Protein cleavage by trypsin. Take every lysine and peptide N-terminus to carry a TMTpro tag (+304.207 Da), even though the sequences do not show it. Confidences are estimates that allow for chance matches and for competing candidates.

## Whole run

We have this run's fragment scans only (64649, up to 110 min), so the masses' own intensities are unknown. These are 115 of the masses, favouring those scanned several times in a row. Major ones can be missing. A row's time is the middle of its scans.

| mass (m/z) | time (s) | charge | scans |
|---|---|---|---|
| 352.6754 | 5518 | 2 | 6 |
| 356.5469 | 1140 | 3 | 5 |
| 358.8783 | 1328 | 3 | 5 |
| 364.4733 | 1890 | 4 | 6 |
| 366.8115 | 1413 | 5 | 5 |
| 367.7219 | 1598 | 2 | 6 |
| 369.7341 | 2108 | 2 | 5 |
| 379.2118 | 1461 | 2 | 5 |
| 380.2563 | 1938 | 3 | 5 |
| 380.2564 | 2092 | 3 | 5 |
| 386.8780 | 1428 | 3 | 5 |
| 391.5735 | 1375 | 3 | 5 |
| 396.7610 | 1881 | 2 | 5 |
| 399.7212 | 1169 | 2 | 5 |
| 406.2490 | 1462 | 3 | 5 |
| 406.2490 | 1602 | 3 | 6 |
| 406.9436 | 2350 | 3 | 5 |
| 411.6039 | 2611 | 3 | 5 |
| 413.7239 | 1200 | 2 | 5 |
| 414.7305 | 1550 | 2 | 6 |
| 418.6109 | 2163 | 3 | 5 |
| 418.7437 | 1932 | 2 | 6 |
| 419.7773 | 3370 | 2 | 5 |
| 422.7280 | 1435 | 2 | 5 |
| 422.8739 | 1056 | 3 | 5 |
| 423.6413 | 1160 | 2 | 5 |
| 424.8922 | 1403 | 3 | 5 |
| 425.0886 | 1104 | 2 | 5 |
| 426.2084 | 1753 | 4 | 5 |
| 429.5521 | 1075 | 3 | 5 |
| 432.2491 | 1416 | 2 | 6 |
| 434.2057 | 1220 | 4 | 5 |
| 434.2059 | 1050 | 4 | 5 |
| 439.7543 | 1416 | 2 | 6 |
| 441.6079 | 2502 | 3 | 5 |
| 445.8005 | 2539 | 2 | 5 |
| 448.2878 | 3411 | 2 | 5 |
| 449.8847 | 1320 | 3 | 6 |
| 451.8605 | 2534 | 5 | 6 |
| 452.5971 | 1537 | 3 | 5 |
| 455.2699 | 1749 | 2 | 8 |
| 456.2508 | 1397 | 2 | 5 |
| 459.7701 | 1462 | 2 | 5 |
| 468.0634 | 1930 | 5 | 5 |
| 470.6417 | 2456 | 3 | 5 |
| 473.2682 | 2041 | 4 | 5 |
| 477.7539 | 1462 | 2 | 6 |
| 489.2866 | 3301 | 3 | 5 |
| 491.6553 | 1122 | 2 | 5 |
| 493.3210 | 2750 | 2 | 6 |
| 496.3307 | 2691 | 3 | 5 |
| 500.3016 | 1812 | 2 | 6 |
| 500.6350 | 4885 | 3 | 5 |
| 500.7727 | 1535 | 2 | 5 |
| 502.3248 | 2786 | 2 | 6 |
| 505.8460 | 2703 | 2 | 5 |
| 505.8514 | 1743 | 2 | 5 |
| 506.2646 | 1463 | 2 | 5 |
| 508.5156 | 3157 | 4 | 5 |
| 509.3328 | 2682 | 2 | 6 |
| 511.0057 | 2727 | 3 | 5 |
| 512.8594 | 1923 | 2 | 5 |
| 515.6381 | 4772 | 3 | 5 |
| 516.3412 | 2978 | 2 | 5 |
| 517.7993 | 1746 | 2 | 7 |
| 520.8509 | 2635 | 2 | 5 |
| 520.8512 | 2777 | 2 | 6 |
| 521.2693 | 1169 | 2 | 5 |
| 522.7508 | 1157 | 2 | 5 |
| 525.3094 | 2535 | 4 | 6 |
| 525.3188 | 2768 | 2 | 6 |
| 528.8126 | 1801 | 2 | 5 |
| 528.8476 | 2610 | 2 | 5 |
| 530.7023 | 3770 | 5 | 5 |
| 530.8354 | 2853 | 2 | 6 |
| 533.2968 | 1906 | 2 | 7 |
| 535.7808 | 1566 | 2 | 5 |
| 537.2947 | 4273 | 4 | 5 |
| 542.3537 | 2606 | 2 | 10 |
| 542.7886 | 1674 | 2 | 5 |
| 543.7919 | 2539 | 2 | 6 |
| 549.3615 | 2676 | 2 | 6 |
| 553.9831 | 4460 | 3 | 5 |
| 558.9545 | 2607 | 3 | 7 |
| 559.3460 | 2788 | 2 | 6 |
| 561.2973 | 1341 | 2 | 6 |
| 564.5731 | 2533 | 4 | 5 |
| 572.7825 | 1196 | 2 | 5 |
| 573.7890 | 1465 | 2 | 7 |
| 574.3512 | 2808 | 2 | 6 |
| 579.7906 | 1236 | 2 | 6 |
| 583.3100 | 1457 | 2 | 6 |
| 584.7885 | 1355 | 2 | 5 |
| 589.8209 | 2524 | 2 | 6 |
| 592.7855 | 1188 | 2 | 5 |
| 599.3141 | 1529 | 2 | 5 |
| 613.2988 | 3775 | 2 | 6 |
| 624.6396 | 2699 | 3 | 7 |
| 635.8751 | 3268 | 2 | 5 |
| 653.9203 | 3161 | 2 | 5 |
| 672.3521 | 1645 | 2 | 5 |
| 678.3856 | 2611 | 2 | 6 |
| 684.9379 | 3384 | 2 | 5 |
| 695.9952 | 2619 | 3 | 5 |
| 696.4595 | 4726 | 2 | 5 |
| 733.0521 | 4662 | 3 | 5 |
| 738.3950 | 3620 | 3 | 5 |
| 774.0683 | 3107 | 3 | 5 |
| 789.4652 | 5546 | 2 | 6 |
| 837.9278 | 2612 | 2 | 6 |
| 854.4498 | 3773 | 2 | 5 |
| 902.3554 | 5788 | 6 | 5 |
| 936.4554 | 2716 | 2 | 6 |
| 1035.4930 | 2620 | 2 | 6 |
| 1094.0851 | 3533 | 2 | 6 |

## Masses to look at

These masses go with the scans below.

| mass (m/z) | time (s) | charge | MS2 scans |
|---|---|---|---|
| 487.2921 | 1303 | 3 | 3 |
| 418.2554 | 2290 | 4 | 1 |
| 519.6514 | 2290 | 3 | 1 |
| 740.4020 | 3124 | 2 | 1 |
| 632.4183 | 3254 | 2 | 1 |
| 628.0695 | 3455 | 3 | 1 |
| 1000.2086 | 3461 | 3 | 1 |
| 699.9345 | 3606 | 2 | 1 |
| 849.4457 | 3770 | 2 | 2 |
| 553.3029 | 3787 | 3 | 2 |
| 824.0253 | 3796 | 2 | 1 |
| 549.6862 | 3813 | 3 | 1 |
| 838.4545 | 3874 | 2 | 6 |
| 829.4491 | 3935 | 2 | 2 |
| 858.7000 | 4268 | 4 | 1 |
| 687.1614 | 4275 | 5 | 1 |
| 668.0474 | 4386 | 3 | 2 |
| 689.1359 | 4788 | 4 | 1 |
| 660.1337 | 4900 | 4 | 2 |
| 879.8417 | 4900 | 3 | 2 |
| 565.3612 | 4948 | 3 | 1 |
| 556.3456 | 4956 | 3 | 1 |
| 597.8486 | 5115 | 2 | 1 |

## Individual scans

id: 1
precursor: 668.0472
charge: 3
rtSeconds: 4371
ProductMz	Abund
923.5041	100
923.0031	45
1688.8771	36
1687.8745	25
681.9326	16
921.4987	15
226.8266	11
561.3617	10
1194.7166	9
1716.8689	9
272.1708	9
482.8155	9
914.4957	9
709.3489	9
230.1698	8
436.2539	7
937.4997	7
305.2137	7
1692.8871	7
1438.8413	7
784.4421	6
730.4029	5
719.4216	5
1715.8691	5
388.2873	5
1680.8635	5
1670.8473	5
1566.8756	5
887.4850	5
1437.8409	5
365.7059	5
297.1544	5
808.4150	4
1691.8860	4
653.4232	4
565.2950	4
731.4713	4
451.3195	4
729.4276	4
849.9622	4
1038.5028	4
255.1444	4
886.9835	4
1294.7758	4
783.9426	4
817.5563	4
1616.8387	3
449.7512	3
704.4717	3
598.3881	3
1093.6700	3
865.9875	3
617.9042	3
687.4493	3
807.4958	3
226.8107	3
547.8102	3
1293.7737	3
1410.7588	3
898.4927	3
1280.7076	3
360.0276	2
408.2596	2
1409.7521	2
Putative IDs:
  MQ(deam)GSVTEFLKPR (very strong)
Peaks accounted for: y2+ = 272.17 | y3+ = 704.47 | y4+ = 817.56 | y5++ = 482.82 | y6+ = 1093.67 | y7+ = 1194.72 | y8+ = 1293.77 | y10+ = 1437.84 | y10++ = 719.42 | y11+ = 1566.88 | y11++ = 783.94 | b1+ = 436.25 | b2+ = 565.30 | b4+ = 709.35 | b5+ = 808.42 | b7+ = 1038.50 | b10++ = 865.99 | y2-NH3+ = 255.14 | y3-NH3+ = 687.45 | a1+ = 408.26 | intact tag = 305.21 | y11++ M+1 = 784.44 | y8+ M+1 = 1294.78 | y10+ M+1 = 1438.84

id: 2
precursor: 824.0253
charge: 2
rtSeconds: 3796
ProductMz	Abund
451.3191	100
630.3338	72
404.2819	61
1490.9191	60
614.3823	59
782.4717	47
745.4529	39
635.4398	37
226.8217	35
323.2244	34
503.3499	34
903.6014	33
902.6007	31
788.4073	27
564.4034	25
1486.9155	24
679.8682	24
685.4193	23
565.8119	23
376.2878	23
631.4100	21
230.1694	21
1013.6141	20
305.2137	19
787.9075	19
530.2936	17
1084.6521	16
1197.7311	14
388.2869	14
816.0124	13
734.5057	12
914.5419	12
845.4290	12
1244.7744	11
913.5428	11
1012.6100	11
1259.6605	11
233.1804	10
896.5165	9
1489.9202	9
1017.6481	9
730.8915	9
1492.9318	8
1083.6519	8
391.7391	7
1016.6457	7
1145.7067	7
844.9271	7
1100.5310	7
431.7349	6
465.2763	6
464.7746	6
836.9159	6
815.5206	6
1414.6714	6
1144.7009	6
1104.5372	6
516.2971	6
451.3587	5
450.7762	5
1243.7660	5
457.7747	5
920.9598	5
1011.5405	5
Putative IDs:
  VVQNPAVAIK (very strong)
Peaks accounted for: y1+ = 451.32 | y2+ = 564.40 | y3+ = 635.44 | y4+ = 734.51 | y6+ = 902.60 | y7+ = 1016.65 | y8+ = 1144.70 | y9+ = 1243.77 | b1+ = 404.28 | b2+ = 503.35 | b3+ = 631.41 | b4+ = 745.45 | b6+ = 913.54 | b7+ = 1012.61 | b8+ = 1083.65 | b3-NH3+ = 614.38 | b6-NH3+ = 896.52 | a1+ = 376.29 | intact tag = 305.21 | y6+ M+1 = 903.60 | b6+ M+1 = 914.54 | y7+ M+1 = 1017.65 | y8+ M+1 = 1145.71

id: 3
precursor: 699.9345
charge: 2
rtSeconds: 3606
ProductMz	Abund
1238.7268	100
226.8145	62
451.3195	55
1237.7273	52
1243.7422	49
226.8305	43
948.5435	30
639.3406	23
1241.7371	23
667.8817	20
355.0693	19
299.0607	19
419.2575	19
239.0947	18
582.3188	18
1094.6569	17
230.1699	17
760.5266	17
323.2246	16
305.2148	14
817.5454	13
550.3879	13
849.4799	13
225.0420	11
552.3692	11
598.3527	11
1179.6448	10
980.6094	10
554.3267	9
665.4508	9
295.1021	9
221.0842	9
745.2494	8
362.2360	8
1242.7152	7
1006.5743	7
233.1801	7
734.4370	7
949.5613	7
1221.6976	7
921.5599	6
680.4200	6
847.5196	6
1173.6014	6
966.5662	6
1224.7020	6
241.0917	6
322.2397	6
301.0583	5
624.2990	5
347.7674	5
Putative IDs:
  NYGPLVK (very strong)
Peaks accounted for: y1+ = 451.32 | y2+ = 550.39 | y4+ = 760.53 | y5+ = 817.55 | y6+ = 980.61 | b1+ = 419.26 | b2+ = 582.32 | b3+ = 639.34 | b5+ = 849.48 | b6+ = 948.54 | a2+ = 554.33 | intact tag = 305.21

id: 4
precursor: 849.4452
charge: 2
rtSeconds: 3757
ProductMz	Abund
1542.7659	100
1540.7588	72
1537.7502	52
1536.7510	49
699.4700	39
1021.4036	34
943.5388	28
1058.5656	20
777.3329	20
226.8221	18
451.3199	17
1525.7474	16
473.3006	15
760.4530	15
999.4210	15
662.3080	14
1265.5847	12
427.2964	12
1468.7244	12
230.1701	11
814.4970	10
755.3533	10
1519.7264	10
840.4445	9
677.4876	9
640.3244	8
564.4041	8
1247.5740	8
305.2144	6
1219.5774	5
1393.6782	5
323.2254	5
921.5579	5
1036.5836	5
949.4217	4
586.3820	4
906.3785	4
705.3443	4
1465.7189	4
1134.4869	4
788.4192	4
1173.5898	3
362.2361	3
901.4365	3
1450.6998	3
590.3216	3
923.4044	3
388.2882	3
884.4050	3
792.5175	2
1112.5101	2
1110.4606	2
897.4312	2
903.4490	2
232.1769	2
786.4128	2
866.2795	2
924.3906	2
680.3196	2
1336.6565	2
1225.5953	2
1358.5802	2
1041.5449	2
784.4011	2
Putative IDs:
  GYDDEDILK + a sodium ion in place of a proton (+21.982 Da) (site open) (strong)
Peaks accounted for: y1+ = 451.32 | y2+ = 564.40 | y3+ = 677.49 | y4+ = 814.50 | y5+ = 943.54 | y6+ = 1058.57 | y7+ = 1173.59 | y8+ = 1336.66 | b1+ = 362.24 | b3+ = 640.32 | b4+ = 755.35 | b6+ = 1021.40 | b7+ = 1134.49 | b8+ = 1247.57 | y6-NH3+ = 1041.54 | a8+ = 1219.58 | precursor-H2O++ = 840.44 | intact tag = 305.21

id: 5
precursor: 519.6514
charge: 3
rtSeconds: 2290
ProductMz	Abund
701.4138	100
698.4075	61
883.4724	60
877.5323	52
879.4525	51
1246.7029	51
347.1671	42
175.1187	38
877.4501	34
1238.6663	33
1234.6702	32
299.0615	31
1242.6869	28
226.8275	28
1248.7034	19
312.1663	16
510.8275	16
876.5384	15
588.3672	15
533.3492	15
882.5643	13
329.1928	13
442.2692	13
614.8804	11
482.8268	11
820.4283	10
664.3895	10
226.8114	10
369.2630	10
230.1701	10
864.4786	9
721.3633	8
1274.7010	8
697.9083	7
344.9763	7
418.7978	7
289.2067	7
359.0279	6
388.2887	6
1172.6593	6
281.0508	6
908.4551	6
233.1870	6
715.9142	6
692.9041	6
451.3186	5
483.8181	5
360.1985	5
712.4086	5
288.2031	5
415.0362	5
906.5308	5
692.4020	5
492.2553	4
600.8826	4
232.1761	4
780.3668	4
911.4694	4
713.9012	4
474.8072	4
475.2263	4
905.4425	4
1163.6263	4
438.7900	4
Putative IDs:
  KVQTYPGR (strong)
Peaks accounted for: y1+ = 175.12 | y3+ = 329.19 | y4+ = 492.26 | y6+ = 721.36 | y7+ = 820.43 | b1++ = 369.26 | b2++ = 418.80 | b3++ = 482.83 | b4++ = 533.35 | b5++ = 614.88 | y3-NH3+ = 312.17 | y4-NH3+ = 475.23

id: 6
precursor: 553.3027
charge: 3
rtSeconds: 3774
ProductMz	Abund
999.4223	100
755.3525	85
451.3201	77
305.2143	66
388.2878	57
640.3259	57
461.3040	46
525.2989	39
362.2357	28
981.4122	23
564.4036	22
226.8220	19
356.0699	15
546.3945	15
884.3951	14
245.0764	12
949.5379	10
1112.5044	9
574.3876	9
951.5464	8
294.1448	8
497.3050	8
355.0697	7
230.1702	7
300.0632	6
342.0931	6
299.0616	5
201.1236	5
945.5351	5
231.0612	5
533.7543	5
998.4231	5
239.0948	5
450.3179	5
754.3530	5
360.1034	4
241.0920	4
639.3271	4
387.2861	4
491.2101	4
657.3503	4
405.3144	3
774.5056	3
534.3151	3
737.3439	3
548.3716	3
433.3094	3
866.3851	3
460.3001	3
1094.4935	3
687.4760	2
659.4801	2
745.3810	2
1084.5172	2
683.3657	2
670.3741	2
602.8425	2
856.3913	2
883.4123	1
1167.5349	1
Putative IDs: unknown

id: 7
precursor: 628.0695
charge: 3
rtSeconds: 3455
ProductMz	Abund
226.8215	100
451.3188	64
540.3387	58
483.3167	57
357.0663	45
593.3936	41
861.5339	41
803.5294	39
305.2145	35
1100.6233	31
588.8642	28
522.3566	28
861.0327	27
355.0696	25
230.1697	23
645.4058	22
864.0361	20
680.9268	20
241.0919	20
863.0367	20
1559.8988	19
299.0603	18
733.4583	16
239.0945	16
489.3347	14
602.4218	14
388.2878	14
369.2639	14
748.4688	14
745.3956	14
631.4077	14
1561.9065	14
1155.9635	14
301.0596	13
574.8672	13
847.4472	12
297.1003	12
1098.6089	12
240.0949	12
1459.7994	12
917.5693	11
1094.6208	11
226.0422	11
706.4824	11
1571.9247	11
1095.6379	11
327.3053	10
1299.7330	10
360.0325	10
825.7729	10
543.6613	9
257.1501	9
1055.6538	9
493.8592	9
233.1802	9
Putative IDs:
  KIDNPIAAK (very strong)
Peaks accounted for: y1+ = 451.32 | y2+ = 522.36 | y3+ = 593.39 | y4+ = 706.48 | y5+ = 803.53 | y6+ = 917.57 | b1++ = 369.26 | b3++ = 483.32 | b4++ = 540.34 | b5++ = 588.86 | b6++ = 645.41 | b7++ = 680.93 | intact tag = 305.21

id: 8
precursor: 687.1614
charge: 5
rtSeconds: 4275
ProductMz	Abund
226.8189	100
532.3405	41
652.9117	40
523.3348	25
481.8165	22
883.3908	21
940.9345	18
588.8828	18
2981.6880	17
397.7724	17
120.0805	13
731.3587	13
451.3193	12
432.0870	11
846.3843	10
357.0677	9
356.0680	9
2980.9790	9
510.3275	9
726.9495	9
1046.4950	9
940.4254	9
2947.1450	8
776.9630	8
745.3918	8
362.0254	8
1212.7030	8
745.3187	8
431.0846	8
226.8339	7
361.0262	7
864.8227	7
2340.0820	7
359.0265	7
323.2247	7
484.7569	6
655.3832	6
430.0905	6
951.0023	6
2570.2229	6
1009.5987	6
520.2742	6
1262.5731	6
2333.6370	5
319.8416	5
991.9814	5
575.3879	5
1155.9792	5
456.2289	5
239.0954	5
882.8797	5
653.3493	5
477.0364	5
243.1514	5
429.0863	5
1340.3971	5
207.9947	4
Putative IDs:
  GKPATLQFTPTANSFDTTVDFQGSHR (strong)
Peaks accounted for: y4+ = 456.23 | y6+ = 731.36 | y7+ = 846.38 | y9+ = 1046.50 | y11+ = 1262.57 | y17++ = 940.43 | b2++ = 397.77 | b4++ = 481.82 | b5++ = 532.34 | b6++ = 588.88 | b7++ = 652.91 | b9++ = 776.96 | y16-NH3++ = 883.39 | b5-H2O++ = 523.33 | imm F = 120.08 | y17++ M+1 = 940.93

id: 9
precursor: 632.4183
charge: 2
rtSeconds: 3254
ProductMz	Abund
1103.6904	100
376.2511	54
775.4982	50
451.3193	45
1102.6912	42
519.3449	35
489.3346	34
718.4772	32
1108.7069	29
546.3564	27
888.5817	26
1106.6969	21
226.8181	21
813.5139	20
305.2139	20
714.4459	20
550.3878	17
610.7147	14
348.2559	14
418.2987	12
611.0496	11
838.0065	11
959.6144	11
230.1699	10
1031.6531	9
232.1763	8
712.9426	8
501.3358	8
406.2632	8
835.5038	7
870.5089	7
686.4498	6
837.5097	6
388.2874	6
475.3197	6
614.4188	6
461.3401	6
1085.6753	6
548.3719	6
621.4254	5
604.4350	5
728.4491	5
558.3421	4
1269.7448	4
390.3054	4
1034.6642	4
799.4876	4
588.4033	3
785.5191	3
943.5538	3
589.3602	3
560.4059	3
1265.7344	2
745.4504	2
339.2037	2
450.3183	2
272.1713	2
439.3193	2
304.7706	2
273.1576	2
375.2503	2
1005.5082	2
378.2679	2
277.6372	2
Putative IDs:
  ALGPAVK (strong)
Peaks accounted for: y1+ = 451.32 | y2+ = 550.39 | y3+ = 621.43 | y4+ = 718.48 | y5+ = 775.50 | y6+ = 888.58 | b1+ = 376.25 | b2+ = 489.33 | b3+ = 546.36 | b5+ = 714.45 | b6+ = 813.51 | a1+ = 348.26 | a2+ = 461.34 | a5+ = 686.45 | a6+ = 785.52 | int LGPA = 339.20 | intact tag = 305.21

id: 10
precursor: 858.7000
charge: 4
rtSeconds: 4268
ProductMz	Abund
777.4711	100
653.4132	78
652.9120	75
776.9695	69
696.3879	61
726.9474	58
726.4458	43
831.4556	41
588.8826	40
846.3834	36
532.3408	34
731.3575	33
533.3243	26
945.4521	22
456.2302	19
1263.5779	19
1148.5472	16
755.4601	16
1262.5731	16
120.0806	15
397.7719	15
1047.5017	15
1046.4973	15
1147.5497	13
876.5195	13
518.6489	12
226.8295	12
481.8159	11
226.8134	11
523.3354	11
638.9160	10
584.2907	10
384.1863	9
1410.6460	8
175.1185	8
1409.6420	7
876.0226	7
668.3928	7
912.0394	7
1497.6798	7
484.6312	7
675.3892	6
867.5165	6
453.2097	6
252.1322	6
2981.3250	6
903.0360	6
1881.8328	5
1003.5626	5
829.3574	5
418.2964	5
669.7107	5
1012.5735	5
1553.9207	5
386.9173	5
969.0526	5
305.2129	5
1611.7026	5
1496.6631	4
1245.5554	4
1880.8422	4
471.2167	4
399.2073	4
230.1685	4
Same neutral mass as scan 8, in a different charge state and at about the same time. Recurring here: that scan's b6++, b7++, b9++, y4+, y6+, y7+, y9+ and y11+.
Putative IDs:
  GKPATLQFTPTANSFDTTVDFQGSHR (very strong)
Peaks accounted for: y1+ = 175.12 | y3+ = 399.21 | y4+ = 456.23 | y5+ = 584.29 | y6+ = 731.36 | y7+ = 846.38 | y8+ = 945.45 | y9+ = 1046.50 | y10+ = 1147.55 | y11+ = 1262.57 | y12+ = 1409.64 | y13+ = 1496.66 | b2++ = 397.77 | b4++ = 481.82 | b5++ = 532.34 | b6++ = 588.88 | b7++ = 652.91 | b8++ = 726.45 | b9++ = 776.97 | b11++ = 876.02 | y7-NH3+ = 829.36 | y11-NH3+ = 1245.56 | b5-H2O++ = 523.34 | b14-NH3++ = 1003.56 | int PTAN = 384.19 | int PTANS = 471.22 | imm F = 120.08 | intact tag = 305.21 | b7++ M+1 = 653.41 | b8++ M+1 = 726.95 | b9++ M+1 = 777.47 | b11++ M+1 = 876.52 | y9+ M+1 = 1047.50 | y10+ M+1 = 1148.55 | y11+ M+1 = 1263.58 | y12+ M+1 = 1410.65

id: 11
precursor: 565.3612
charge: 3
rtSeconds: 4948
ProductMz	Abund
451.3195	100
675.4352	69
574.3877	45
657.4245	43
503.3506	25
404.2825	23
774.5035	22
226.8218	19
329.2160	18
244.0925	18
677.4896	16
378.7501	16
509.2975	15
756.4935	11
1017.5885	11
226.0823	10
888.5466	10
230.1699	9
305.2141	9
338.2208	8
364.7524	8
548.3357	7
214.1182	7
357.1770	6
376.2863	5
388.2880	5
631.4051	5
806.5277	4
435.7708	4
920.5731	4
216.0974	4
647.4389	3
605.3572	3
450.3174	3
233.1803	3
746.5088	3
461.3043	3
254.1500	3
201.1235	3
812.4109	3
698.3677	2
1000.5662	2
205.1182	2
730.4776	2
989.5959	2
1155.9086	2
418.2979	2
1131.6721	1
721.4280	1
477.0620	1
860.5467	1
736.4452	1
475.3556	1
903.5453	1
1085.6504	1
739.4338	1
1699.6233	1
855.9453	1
Putative IDs:
  VVATVNELIK (very strong)
Peaks accounted for: y1+ = 451.32 | y3+ = 677.49 | y4+ = 806.53 | y5+ = 920.57 | b1+ = 404.28 | b2+ = 503.35 | b3+ = 574.39 | b4+ = 675.44 | b5+ = 774.50 | b6+ = 888.55 | b7+ = 1017.59 | y5-NH3+ = 903.55 | b4-H2O+ = 657.42 | b5-H2O+ = 756.49 | b7-NH3+ = 1000.57 | a1+ = 376.29 | a2+ = 475.36 | a4+ = 647.44 | a5+ = 746.51 | a6+ = 860.55 | a7+ = 989.60 | int TV = 201.12 | int VN = 214.12 | int NE-CO = 216.10 | int NE-H2O = 226.08 | int NE = 244.09 | int NEL = 357.18 | intact tag = 305.21

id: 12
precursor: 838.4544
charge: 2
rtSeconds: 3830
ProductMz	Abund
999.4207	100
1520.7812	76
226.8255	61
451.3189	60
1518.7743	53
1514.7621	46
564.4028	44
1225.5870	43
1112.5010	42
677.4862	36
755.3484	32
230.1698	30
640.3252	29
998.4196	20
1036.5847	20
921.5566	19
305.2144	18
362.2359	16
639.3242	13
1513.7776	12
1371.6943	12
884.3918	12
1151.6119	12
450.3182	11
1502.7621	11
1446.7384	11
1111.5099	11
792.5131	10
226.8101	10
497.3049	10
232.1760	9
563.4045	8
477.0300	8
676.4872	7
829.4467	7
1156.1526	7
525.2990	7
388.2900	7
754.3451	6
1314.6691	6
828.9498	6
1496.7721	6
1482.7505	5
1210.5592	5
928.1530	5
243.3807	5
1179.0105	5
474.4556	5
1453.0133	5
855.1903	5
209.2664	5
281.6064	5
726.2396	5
Compared with scan 4, this peptide measures about 21.98 Da lighter. Shared peaks include scan 4's b1+, b3+, b4+, y1+, y2+ and y3+. Moved by the same mass: scan 4's b6+ to 999.42, b7+ to 1112.50, b8+ to 1225.59, y4+ to 792.51, y5+ to 921.56.
Putative IDs:
  GYDDEDILK (very strong)
Peaks accounted for: y1+ = 451.32 | y2+ = 564.40 | y3+ = 677.49 | y4+ = 792.51 | y5+ = 921.56 | y6+ = 1036.58 | y7+ = 1151.61 | y8+ = 1314.67 | b1+ = 362.24 | b2+ = 525.30 | b3+ = 640.33 | b4+ = 755.35 | b5+ = 884.39 | b6+ = 999.42 | b7+ = 1112.50 | b8+ = 1225.59 | a2+ = 497.30 | precursor-H2O++ = 829.45 | intact tag = 305.21

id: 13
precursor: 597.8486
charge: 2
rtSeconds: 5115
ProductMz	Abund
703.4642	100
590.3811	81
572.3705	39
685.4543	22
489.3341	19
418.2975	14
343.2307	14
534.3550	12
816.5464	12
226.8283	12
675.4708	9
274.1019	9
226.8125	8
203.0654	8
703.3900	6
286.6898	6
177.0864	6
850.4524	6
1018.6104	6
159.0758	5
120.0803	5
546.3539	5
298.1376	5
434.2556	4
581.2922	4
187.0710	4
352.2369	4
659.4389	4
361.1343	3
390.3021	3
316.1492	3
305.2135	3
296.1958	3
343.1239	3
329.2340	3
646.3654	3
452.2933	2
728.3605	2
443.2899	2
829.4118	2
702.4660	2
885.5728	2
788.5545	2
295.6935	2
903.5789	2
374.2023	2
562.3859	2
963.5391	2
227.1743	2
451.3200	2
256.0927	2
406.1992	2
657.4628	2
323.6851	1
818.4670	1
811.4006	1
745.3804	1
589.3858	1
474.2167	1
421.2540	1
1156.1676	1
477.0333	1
Putative IDs:
  LATLLSDAS (very strong)
Peaks accounted for: y2+ = 177.09 | b1+ = 418.30 | b2+ = 489.33 | b3+ = 590.38 | b4+ = 703.46 | b5+ = 816.55 | b6+ = 903.58 | b7+ = 1018.61 | y2-H2O+ = 159.08 | y3-H2O+ = 274.10 | y4-H2O+ = 361.13 | y5-H2O+ = 474.22 | b3-H2O+ = 572.37 | b4-H2O+ = 685.45 | b6-H2O+ = 885.57 | a1+ = 390.30 | a3+ = 562.39 | a4+ = 675.47 | a5+ = 788.55 | int DA = 187.07 | int SD = 203.07 | int LL = 227.17 | int LSD-H2O = 298.14 | int LSD = 316.15 | intact tag = 305.21

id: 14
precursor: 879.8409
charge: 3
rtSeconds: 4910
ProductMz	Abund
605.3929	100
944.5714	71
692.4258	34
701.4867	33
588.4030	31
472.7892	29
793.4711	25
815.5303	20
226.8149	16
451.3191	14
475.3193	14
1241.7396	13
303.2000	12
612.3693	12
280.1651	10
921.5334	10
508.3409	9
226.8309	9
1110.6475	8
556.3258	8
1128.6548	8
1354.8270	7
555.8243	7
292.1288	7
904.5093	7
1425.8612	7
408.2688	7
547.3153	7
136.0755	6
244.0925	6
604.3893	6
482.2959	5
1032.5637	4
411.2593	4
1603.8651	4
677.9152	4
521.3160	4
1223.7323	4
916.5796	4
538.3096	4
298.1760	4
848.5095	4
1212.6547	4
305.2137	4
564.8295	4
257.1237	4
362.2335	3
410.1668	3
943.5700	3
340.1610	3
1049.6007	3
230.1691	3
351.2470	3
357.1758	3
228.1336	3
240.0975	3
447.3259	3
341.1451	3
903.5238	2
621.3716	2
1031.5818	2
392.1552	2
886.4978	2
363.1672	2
Putative IDs:
  GIILNEPSLIAYQQTSPGK (very strong)
Peaks accounted for: y1+ = 451.32 | y2+ = 508.34 | y3+ = 605.39 | y3++ = 303.20 | y4+ = 692.43 | y5+ = 793.47 | y6+ = 921.53 | y8+ = 1212.65 | b1+ = 362.23 | b2+ = 475.32 | b3+ = 588.40 | b4+ = 701.49 | b5+ = 815.53 | b6+ = 944.57 | b8+ = 1128.65 | b9+ = 1241.74 | b10+ = 1354.83 | b11+ = 1425.86 | y6-H2O+ = 903.52 | y6-NH3+ = 904.51 | y7-H2O+ = 1031.58 | y7-NH3+ = 1032.56 | b8-H2O+ = 1110.65 | b9-H2O+ = 1223.73 | a2+ = 447.33 | a6+ = 916.58 | int LN = 228.13 | int NE = 244.09 | int QQ = 257.12 | int PSL-H2O = 280.17 | int YQ = 292.13 | int PSL = 298.18 | int NEP = 341.15 | int LNE = 357.18 | int AYQ = 363.17 | int PSLI = 411.26 | int PSLIA = 482.30 | imm Y = 136.08 | intact tag = 305.21

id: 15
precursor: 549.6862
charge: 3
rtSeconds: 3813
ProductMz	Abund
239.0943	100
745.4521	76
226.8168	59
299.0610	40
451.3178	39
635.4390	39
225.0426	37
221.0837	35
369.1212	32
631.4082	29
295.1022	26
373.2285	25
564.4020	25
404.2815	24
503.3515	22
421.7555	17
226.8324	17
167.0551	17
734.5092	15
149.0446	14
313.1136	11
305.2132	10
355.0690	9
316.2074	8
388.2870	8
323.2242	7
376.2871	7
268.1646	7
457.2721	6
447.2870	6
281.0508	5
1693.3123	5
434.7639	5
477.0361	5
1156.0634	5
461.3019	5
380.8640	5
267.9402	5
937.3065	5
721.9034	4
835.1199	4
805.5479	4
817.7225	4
Same neutral mass as scan 2, at another charge and at about the same time. The peaks in common include that scan's b1+, b2+, b3+, b4+, y1+, y2+, y3+ and y4+.
Putative IDs:
  VVQNPAVAIK (very strong)
Peaks accounted for: y1+ = 451.32 | y2+ = 564.40 | y3+ = 635.44 | y4+ = 734.51 | y5+ = 805.55 | b1+ = 404.28 | b2+ = 503.35 | b3+ = 631.41 | b4+ = 745.45 | a1+ = 376.29 | int PAV = 268.16 | intact tag = 305.21

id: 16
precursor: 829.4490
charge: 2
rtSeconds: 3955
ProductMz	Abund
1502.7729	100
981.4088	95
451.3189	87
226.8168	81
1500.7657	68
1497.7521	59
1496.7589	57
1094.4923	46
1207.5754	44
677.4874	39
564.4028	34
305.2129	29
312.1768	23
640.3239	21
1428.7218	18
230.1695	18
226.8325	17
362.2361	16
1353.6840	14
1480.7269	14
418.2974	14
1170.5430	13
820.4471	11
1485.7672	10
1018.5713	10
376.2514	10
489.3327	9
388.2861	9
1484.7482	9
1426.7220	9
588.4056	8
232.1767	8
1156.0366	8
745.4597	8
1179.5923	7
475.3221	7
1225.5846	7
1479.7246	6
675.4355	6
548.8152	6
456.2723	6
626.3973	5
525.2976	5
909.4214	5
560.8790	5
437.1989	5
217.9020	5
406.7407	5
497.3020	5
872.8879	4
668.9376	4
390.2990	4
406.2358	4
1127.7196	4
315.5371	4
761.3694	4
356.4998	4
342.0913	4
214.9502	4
Putative IDs:
  GYDD(-h2o)EDILK (very weak)
  GYDDED(-h2o)ILK (very weak)
  GYDDE(-h2o)DILK (very weak)
Peaks accounted for under the best match: y1+ = 451.32 | y2+ = 564.40 | y3+ = 677.49 | y6+ = 1018.57 | b1+ = 362.24 | b2+ = 525.30 | b3+ = 640.32 | b6+ = 981.41 | b7+ = 1094.49 | b8+ = 1207.58 | a2+ = 497.30 | precursor-H2O++ = 820.45 | int DD(-h2o)E = 342.09 | intact tag = 305.21

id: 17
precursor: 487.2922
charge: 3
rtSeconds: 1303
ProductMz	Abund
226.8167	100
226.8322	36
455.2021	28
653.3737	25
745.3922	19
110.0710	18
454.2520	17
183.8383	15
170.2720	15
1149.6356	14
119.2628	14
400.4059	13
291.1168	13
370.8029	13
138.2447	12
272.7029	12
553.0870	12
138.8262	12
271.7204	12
Putative IDs: none found

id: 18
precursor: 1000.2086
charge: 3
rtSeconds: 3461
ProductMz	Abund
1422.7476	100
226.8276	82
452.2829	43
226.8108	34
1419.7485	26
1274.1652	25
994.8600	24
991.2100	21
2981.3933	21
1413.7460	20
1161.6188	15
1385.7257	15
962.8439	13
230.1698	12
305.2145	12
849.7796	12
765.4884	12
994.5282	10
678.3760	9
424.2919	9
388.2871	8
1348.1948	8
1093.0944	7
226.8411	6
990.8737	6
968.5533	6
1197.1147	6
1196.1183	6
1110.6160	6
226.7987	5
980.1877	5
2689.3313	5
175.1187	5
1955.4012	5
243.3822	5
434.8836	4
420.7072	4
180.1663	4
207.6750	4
Putative IDs: no peptide assigned

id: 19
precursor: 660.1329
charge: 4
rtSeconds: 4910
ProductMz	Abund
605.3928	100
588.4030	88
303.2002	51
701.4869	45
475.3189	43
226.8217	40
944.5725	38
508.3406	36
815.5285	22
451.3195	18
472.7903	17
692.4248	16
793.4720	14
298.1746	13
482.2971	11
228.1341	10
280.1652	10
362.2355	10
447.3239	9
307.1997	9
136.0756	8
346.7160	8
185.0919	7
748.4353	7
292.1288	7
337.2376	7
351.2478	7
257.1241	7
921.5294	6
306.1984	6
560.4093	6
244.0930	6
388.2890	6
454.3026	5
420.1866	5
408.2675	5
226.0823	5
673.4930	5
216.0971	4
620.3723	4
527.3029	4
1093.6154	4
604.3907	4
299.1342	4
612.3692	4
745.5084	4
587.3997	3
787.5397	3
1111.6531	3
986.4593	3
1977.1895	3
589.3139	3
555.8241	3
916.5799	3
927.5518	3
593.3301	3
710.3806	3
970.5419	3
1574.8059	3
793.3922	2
The same neutral mass as scan 14, at another charge and at about the same time. Recurring here: that scan's b6+, y1+, y2+, y3+, y3++, y4+, y5+ and y6+.
Putative IDs:
  GIILNEPSLIAYQQTSPGK (very strong)
Peaks accounted for: y1+ = 451.32 | y2+ = 508.34 | y3+ = 605.39 | y3++ = 303.20 | y4+ = 692.42 | y4++ = 346.72 | y5+ = 793.47 | y6+ = 921.53 | b1+ = 362.24 | b2+ = 475.32 | b3+ = 588.40 | b4+ = 701.49 | b5+ = 815.53 | b6+ = 944.57 | b6-NH3+ = 927.55 | a2+ = 447.32 | a3+ = 560.41 | a4+ = 673.49 | a5+ = 787.54 | a6+ = 916.58 | int PS = 185.09 | int NE-CO = 216.10 | int NE-H2O = 226.08 | int LN = 228.13 | int NE = 244.09 | int QQ = 257.12 | int PSL-H2O = 280.17 | int YQ = 292.13 | int PSL = 298.17 | int YQQ = 420.19 | int IILN = 454.30 | int PSLIA = 482.30 | imm Y = 136.08

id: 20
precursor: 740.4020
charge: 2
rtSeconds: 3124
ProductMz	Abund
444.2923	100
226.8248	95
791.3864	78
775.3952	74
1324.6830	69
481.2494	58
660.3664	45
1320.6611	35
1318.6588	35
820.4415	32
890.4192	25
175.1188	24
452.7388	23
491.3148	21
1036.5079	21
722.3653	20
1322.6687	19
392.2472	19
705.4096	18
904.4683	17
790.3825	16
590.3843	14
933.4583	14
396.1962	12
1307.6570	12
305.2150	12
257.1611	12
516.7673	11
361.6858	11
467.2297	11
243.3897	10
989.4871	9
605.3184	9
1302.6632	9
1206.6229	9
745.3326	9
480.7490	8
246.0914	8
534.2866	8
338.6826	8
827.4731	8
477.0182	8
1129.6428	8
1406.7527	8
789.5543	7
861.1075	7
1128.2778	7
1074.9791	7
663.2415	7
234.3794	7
Putative IDs:
  SVVN(deam)DTDGIVR (very strong)
Peaks accounted for: y1+ = 175.12 | y4+ = 444.29 | y6+ = 660.37 | y7+ = 775.40 | y8+ = 890.42 | y9+ = 989.49 | b1+ = 392.25 | b2+ = 491.31 | b3+ = 590.38 | b4+ = 705.41 | b5+ = 820.44 | b7+ = 1036.51 | b9+ = 1206.62 | y2-NH3+ = 257.16 | b6-NH3+ = 904.47 | intact tag = 305.22

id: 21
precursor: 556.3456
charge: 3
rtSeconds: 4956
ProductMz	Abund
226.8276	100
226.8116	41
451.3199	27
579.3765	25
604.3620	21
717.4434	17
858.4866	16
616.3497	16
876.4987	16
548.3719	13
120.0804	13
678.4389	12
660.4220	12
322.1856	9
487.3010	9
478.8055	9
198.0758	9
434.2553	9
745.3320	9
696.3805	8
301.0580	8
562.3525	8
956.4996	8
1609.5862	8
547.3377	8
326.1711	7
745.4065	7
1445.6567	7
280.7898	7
Putative IDs:
  EILESLVQK (very strong)
Peaks accounted for: y1+ = 451.32 | y2+ = 579.38 | y3+ = 678.44 | b1+ = 434.26 | b2+ = 547.34 | b3+ = 660.42 | b5+ = 876.50 | y2-NH3+ = 562.35 | b5-H2O+ = 858.49

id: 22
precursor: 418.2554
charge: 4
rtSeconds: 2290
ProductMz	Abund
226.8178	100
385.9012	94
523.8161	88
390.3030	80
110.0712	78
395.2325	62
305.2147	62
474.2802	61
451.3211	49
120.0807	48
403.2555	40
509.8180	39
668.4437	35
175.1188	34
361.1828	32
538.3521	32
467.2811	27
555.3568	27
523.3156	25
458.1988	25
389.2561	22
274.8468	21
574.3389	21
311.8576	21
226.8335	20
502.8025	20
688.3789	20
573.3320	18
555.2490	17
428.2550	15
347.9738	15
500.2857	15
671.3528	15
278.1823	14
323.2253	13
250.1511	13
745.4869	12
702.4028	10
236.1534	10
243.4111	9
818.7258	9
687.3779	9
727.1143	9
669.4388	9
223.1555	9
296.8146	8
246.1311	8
Putative IDs:
  LHLHQAQSK (strong)
Peaks accounted for: y1+ = 451.32 | y2+ = 538.35 | b2+ = 555.36 | b2++ = 278.18 | b3+ = 668.44 | b4++ = 403.26 | b5++ = 467.28 | b5+++ = 311.86 | b6++ = 502.80 | a1+ = 390.30 | imm H = 110.07 | intact tag = 305.21

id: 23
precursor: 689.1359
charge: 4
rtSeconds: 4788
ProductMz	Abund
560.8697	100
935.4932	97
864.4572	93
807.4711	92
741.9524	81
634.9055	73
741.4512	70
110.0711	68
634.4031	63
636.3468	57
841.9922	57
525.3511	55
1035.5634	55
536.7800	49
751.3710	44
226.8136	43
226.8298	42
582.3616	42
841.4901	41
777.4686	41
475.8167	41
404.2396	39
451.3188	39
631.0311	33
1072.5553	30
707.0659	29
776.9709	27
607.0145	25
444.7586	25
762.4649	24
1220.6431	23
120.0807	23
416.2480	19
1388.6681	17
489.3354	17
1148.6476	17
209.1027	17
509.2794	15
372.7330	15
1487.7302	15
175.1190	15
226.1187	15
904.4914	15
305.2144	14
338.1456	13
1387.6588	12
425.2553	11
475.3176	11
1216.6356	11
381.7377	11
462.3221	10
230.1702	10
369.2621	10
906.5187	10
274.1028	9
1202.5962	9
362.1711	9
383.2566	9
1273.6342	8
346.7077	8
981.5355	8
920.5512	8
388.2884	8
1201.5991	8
Putative IDs:
  KGGVVAFVDAEHALDINYAR (very strong)
Peaks accounted for: y1+ = 175.12 | y5+ = 636.35 | y6+ = 751.37 | y7+ = 864.46 | y8+ = 935.49 | y9+ = 1072.56 | y9++ = 536.78 | y10+ = 1201.60 | y12+ = 1387.66 | b1++ = 369.26 | b4++ = 475.82 | b5++ = 525.35 | b6++ = 560.87 | b7++ = 634.40 | b9++ = 741.45 | b10++ = 776.97 | b11++ = 841.49 | b12+++ = 607.01 | int HA = 209.10 | int AEH = 338.15 | int FVD = 362.17 | imm H = 110.07 | imm F = 120.08 | intact tag = 305.21 | b7++ M+1 = 634.91 | b9++ M+1 = 741.95 | b10++ M+1 = 777.47 | b11++ M+1 = 841.99 | y10+ M+1 = 1202.60 | y12+ M+1 = 1388.67
Likely also present: VASSLSGEILPQMK (3+, m/z 690.07): y1+ = 451.32 | b2+ = 475.32 | y2+ = 582.36 | b5+ = 762.46 | y4+ = 807.47 | b7+ = 906.52 | y5+ = 920.55 | b8+ = 1035.56 | b9+ = 1148.65

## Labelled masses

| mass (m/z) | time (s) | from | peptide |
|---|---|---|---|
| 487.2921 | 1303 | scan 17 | unassigned |
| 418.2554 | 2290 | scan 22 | LHLHQAQSK |
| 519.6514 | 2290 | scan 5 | KVQTYPGR |
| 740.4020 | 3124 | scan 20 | SVVN(deam)DTDGIVR |
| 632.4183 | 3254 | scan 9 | ALGPAVK |
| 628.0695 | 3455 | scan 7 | KIDNPIAAK |
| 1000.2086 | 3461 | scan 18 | unassigned |
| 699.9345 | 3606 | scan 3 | NYGPLVK |
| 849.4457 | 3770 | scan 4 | GYDDEDILK with a sodium ion in place of a proton (+21.982 Da) (unlocalised) |
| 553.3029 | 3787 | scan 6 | unassigned |
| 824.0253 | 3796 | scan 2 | VVQNPAVAIK |
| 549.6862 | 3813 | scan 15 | VVQNPAVAIK |
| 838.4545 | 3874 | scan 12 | GYDDEDILK |
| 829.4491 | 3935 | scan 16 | GYDD(-h2o)EDILK (site uncertain) |
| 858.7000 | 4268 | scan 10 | GKPATLQFTPTANSFDTTVDFQGSHR |
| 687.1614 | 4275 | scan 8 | GKPATLQFTPTANSFDTTVDFQGSHR |
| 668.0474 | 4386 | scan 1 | MQ(deam)GSVTEFLKPR |
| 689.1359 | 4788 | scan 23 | KGGVVAFVDAEHALDINYAR |
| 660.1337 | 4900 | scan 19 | GIILNEPSLIAYQQTSPGK |
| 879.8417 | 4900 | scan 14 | GIILNEPSLIAYQQTSPGK |
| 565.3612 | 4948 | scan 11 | VVATVNELIK |
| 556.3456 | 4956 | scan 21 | EILESLVQK |
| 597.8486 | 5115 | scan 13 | LATLLSDAS |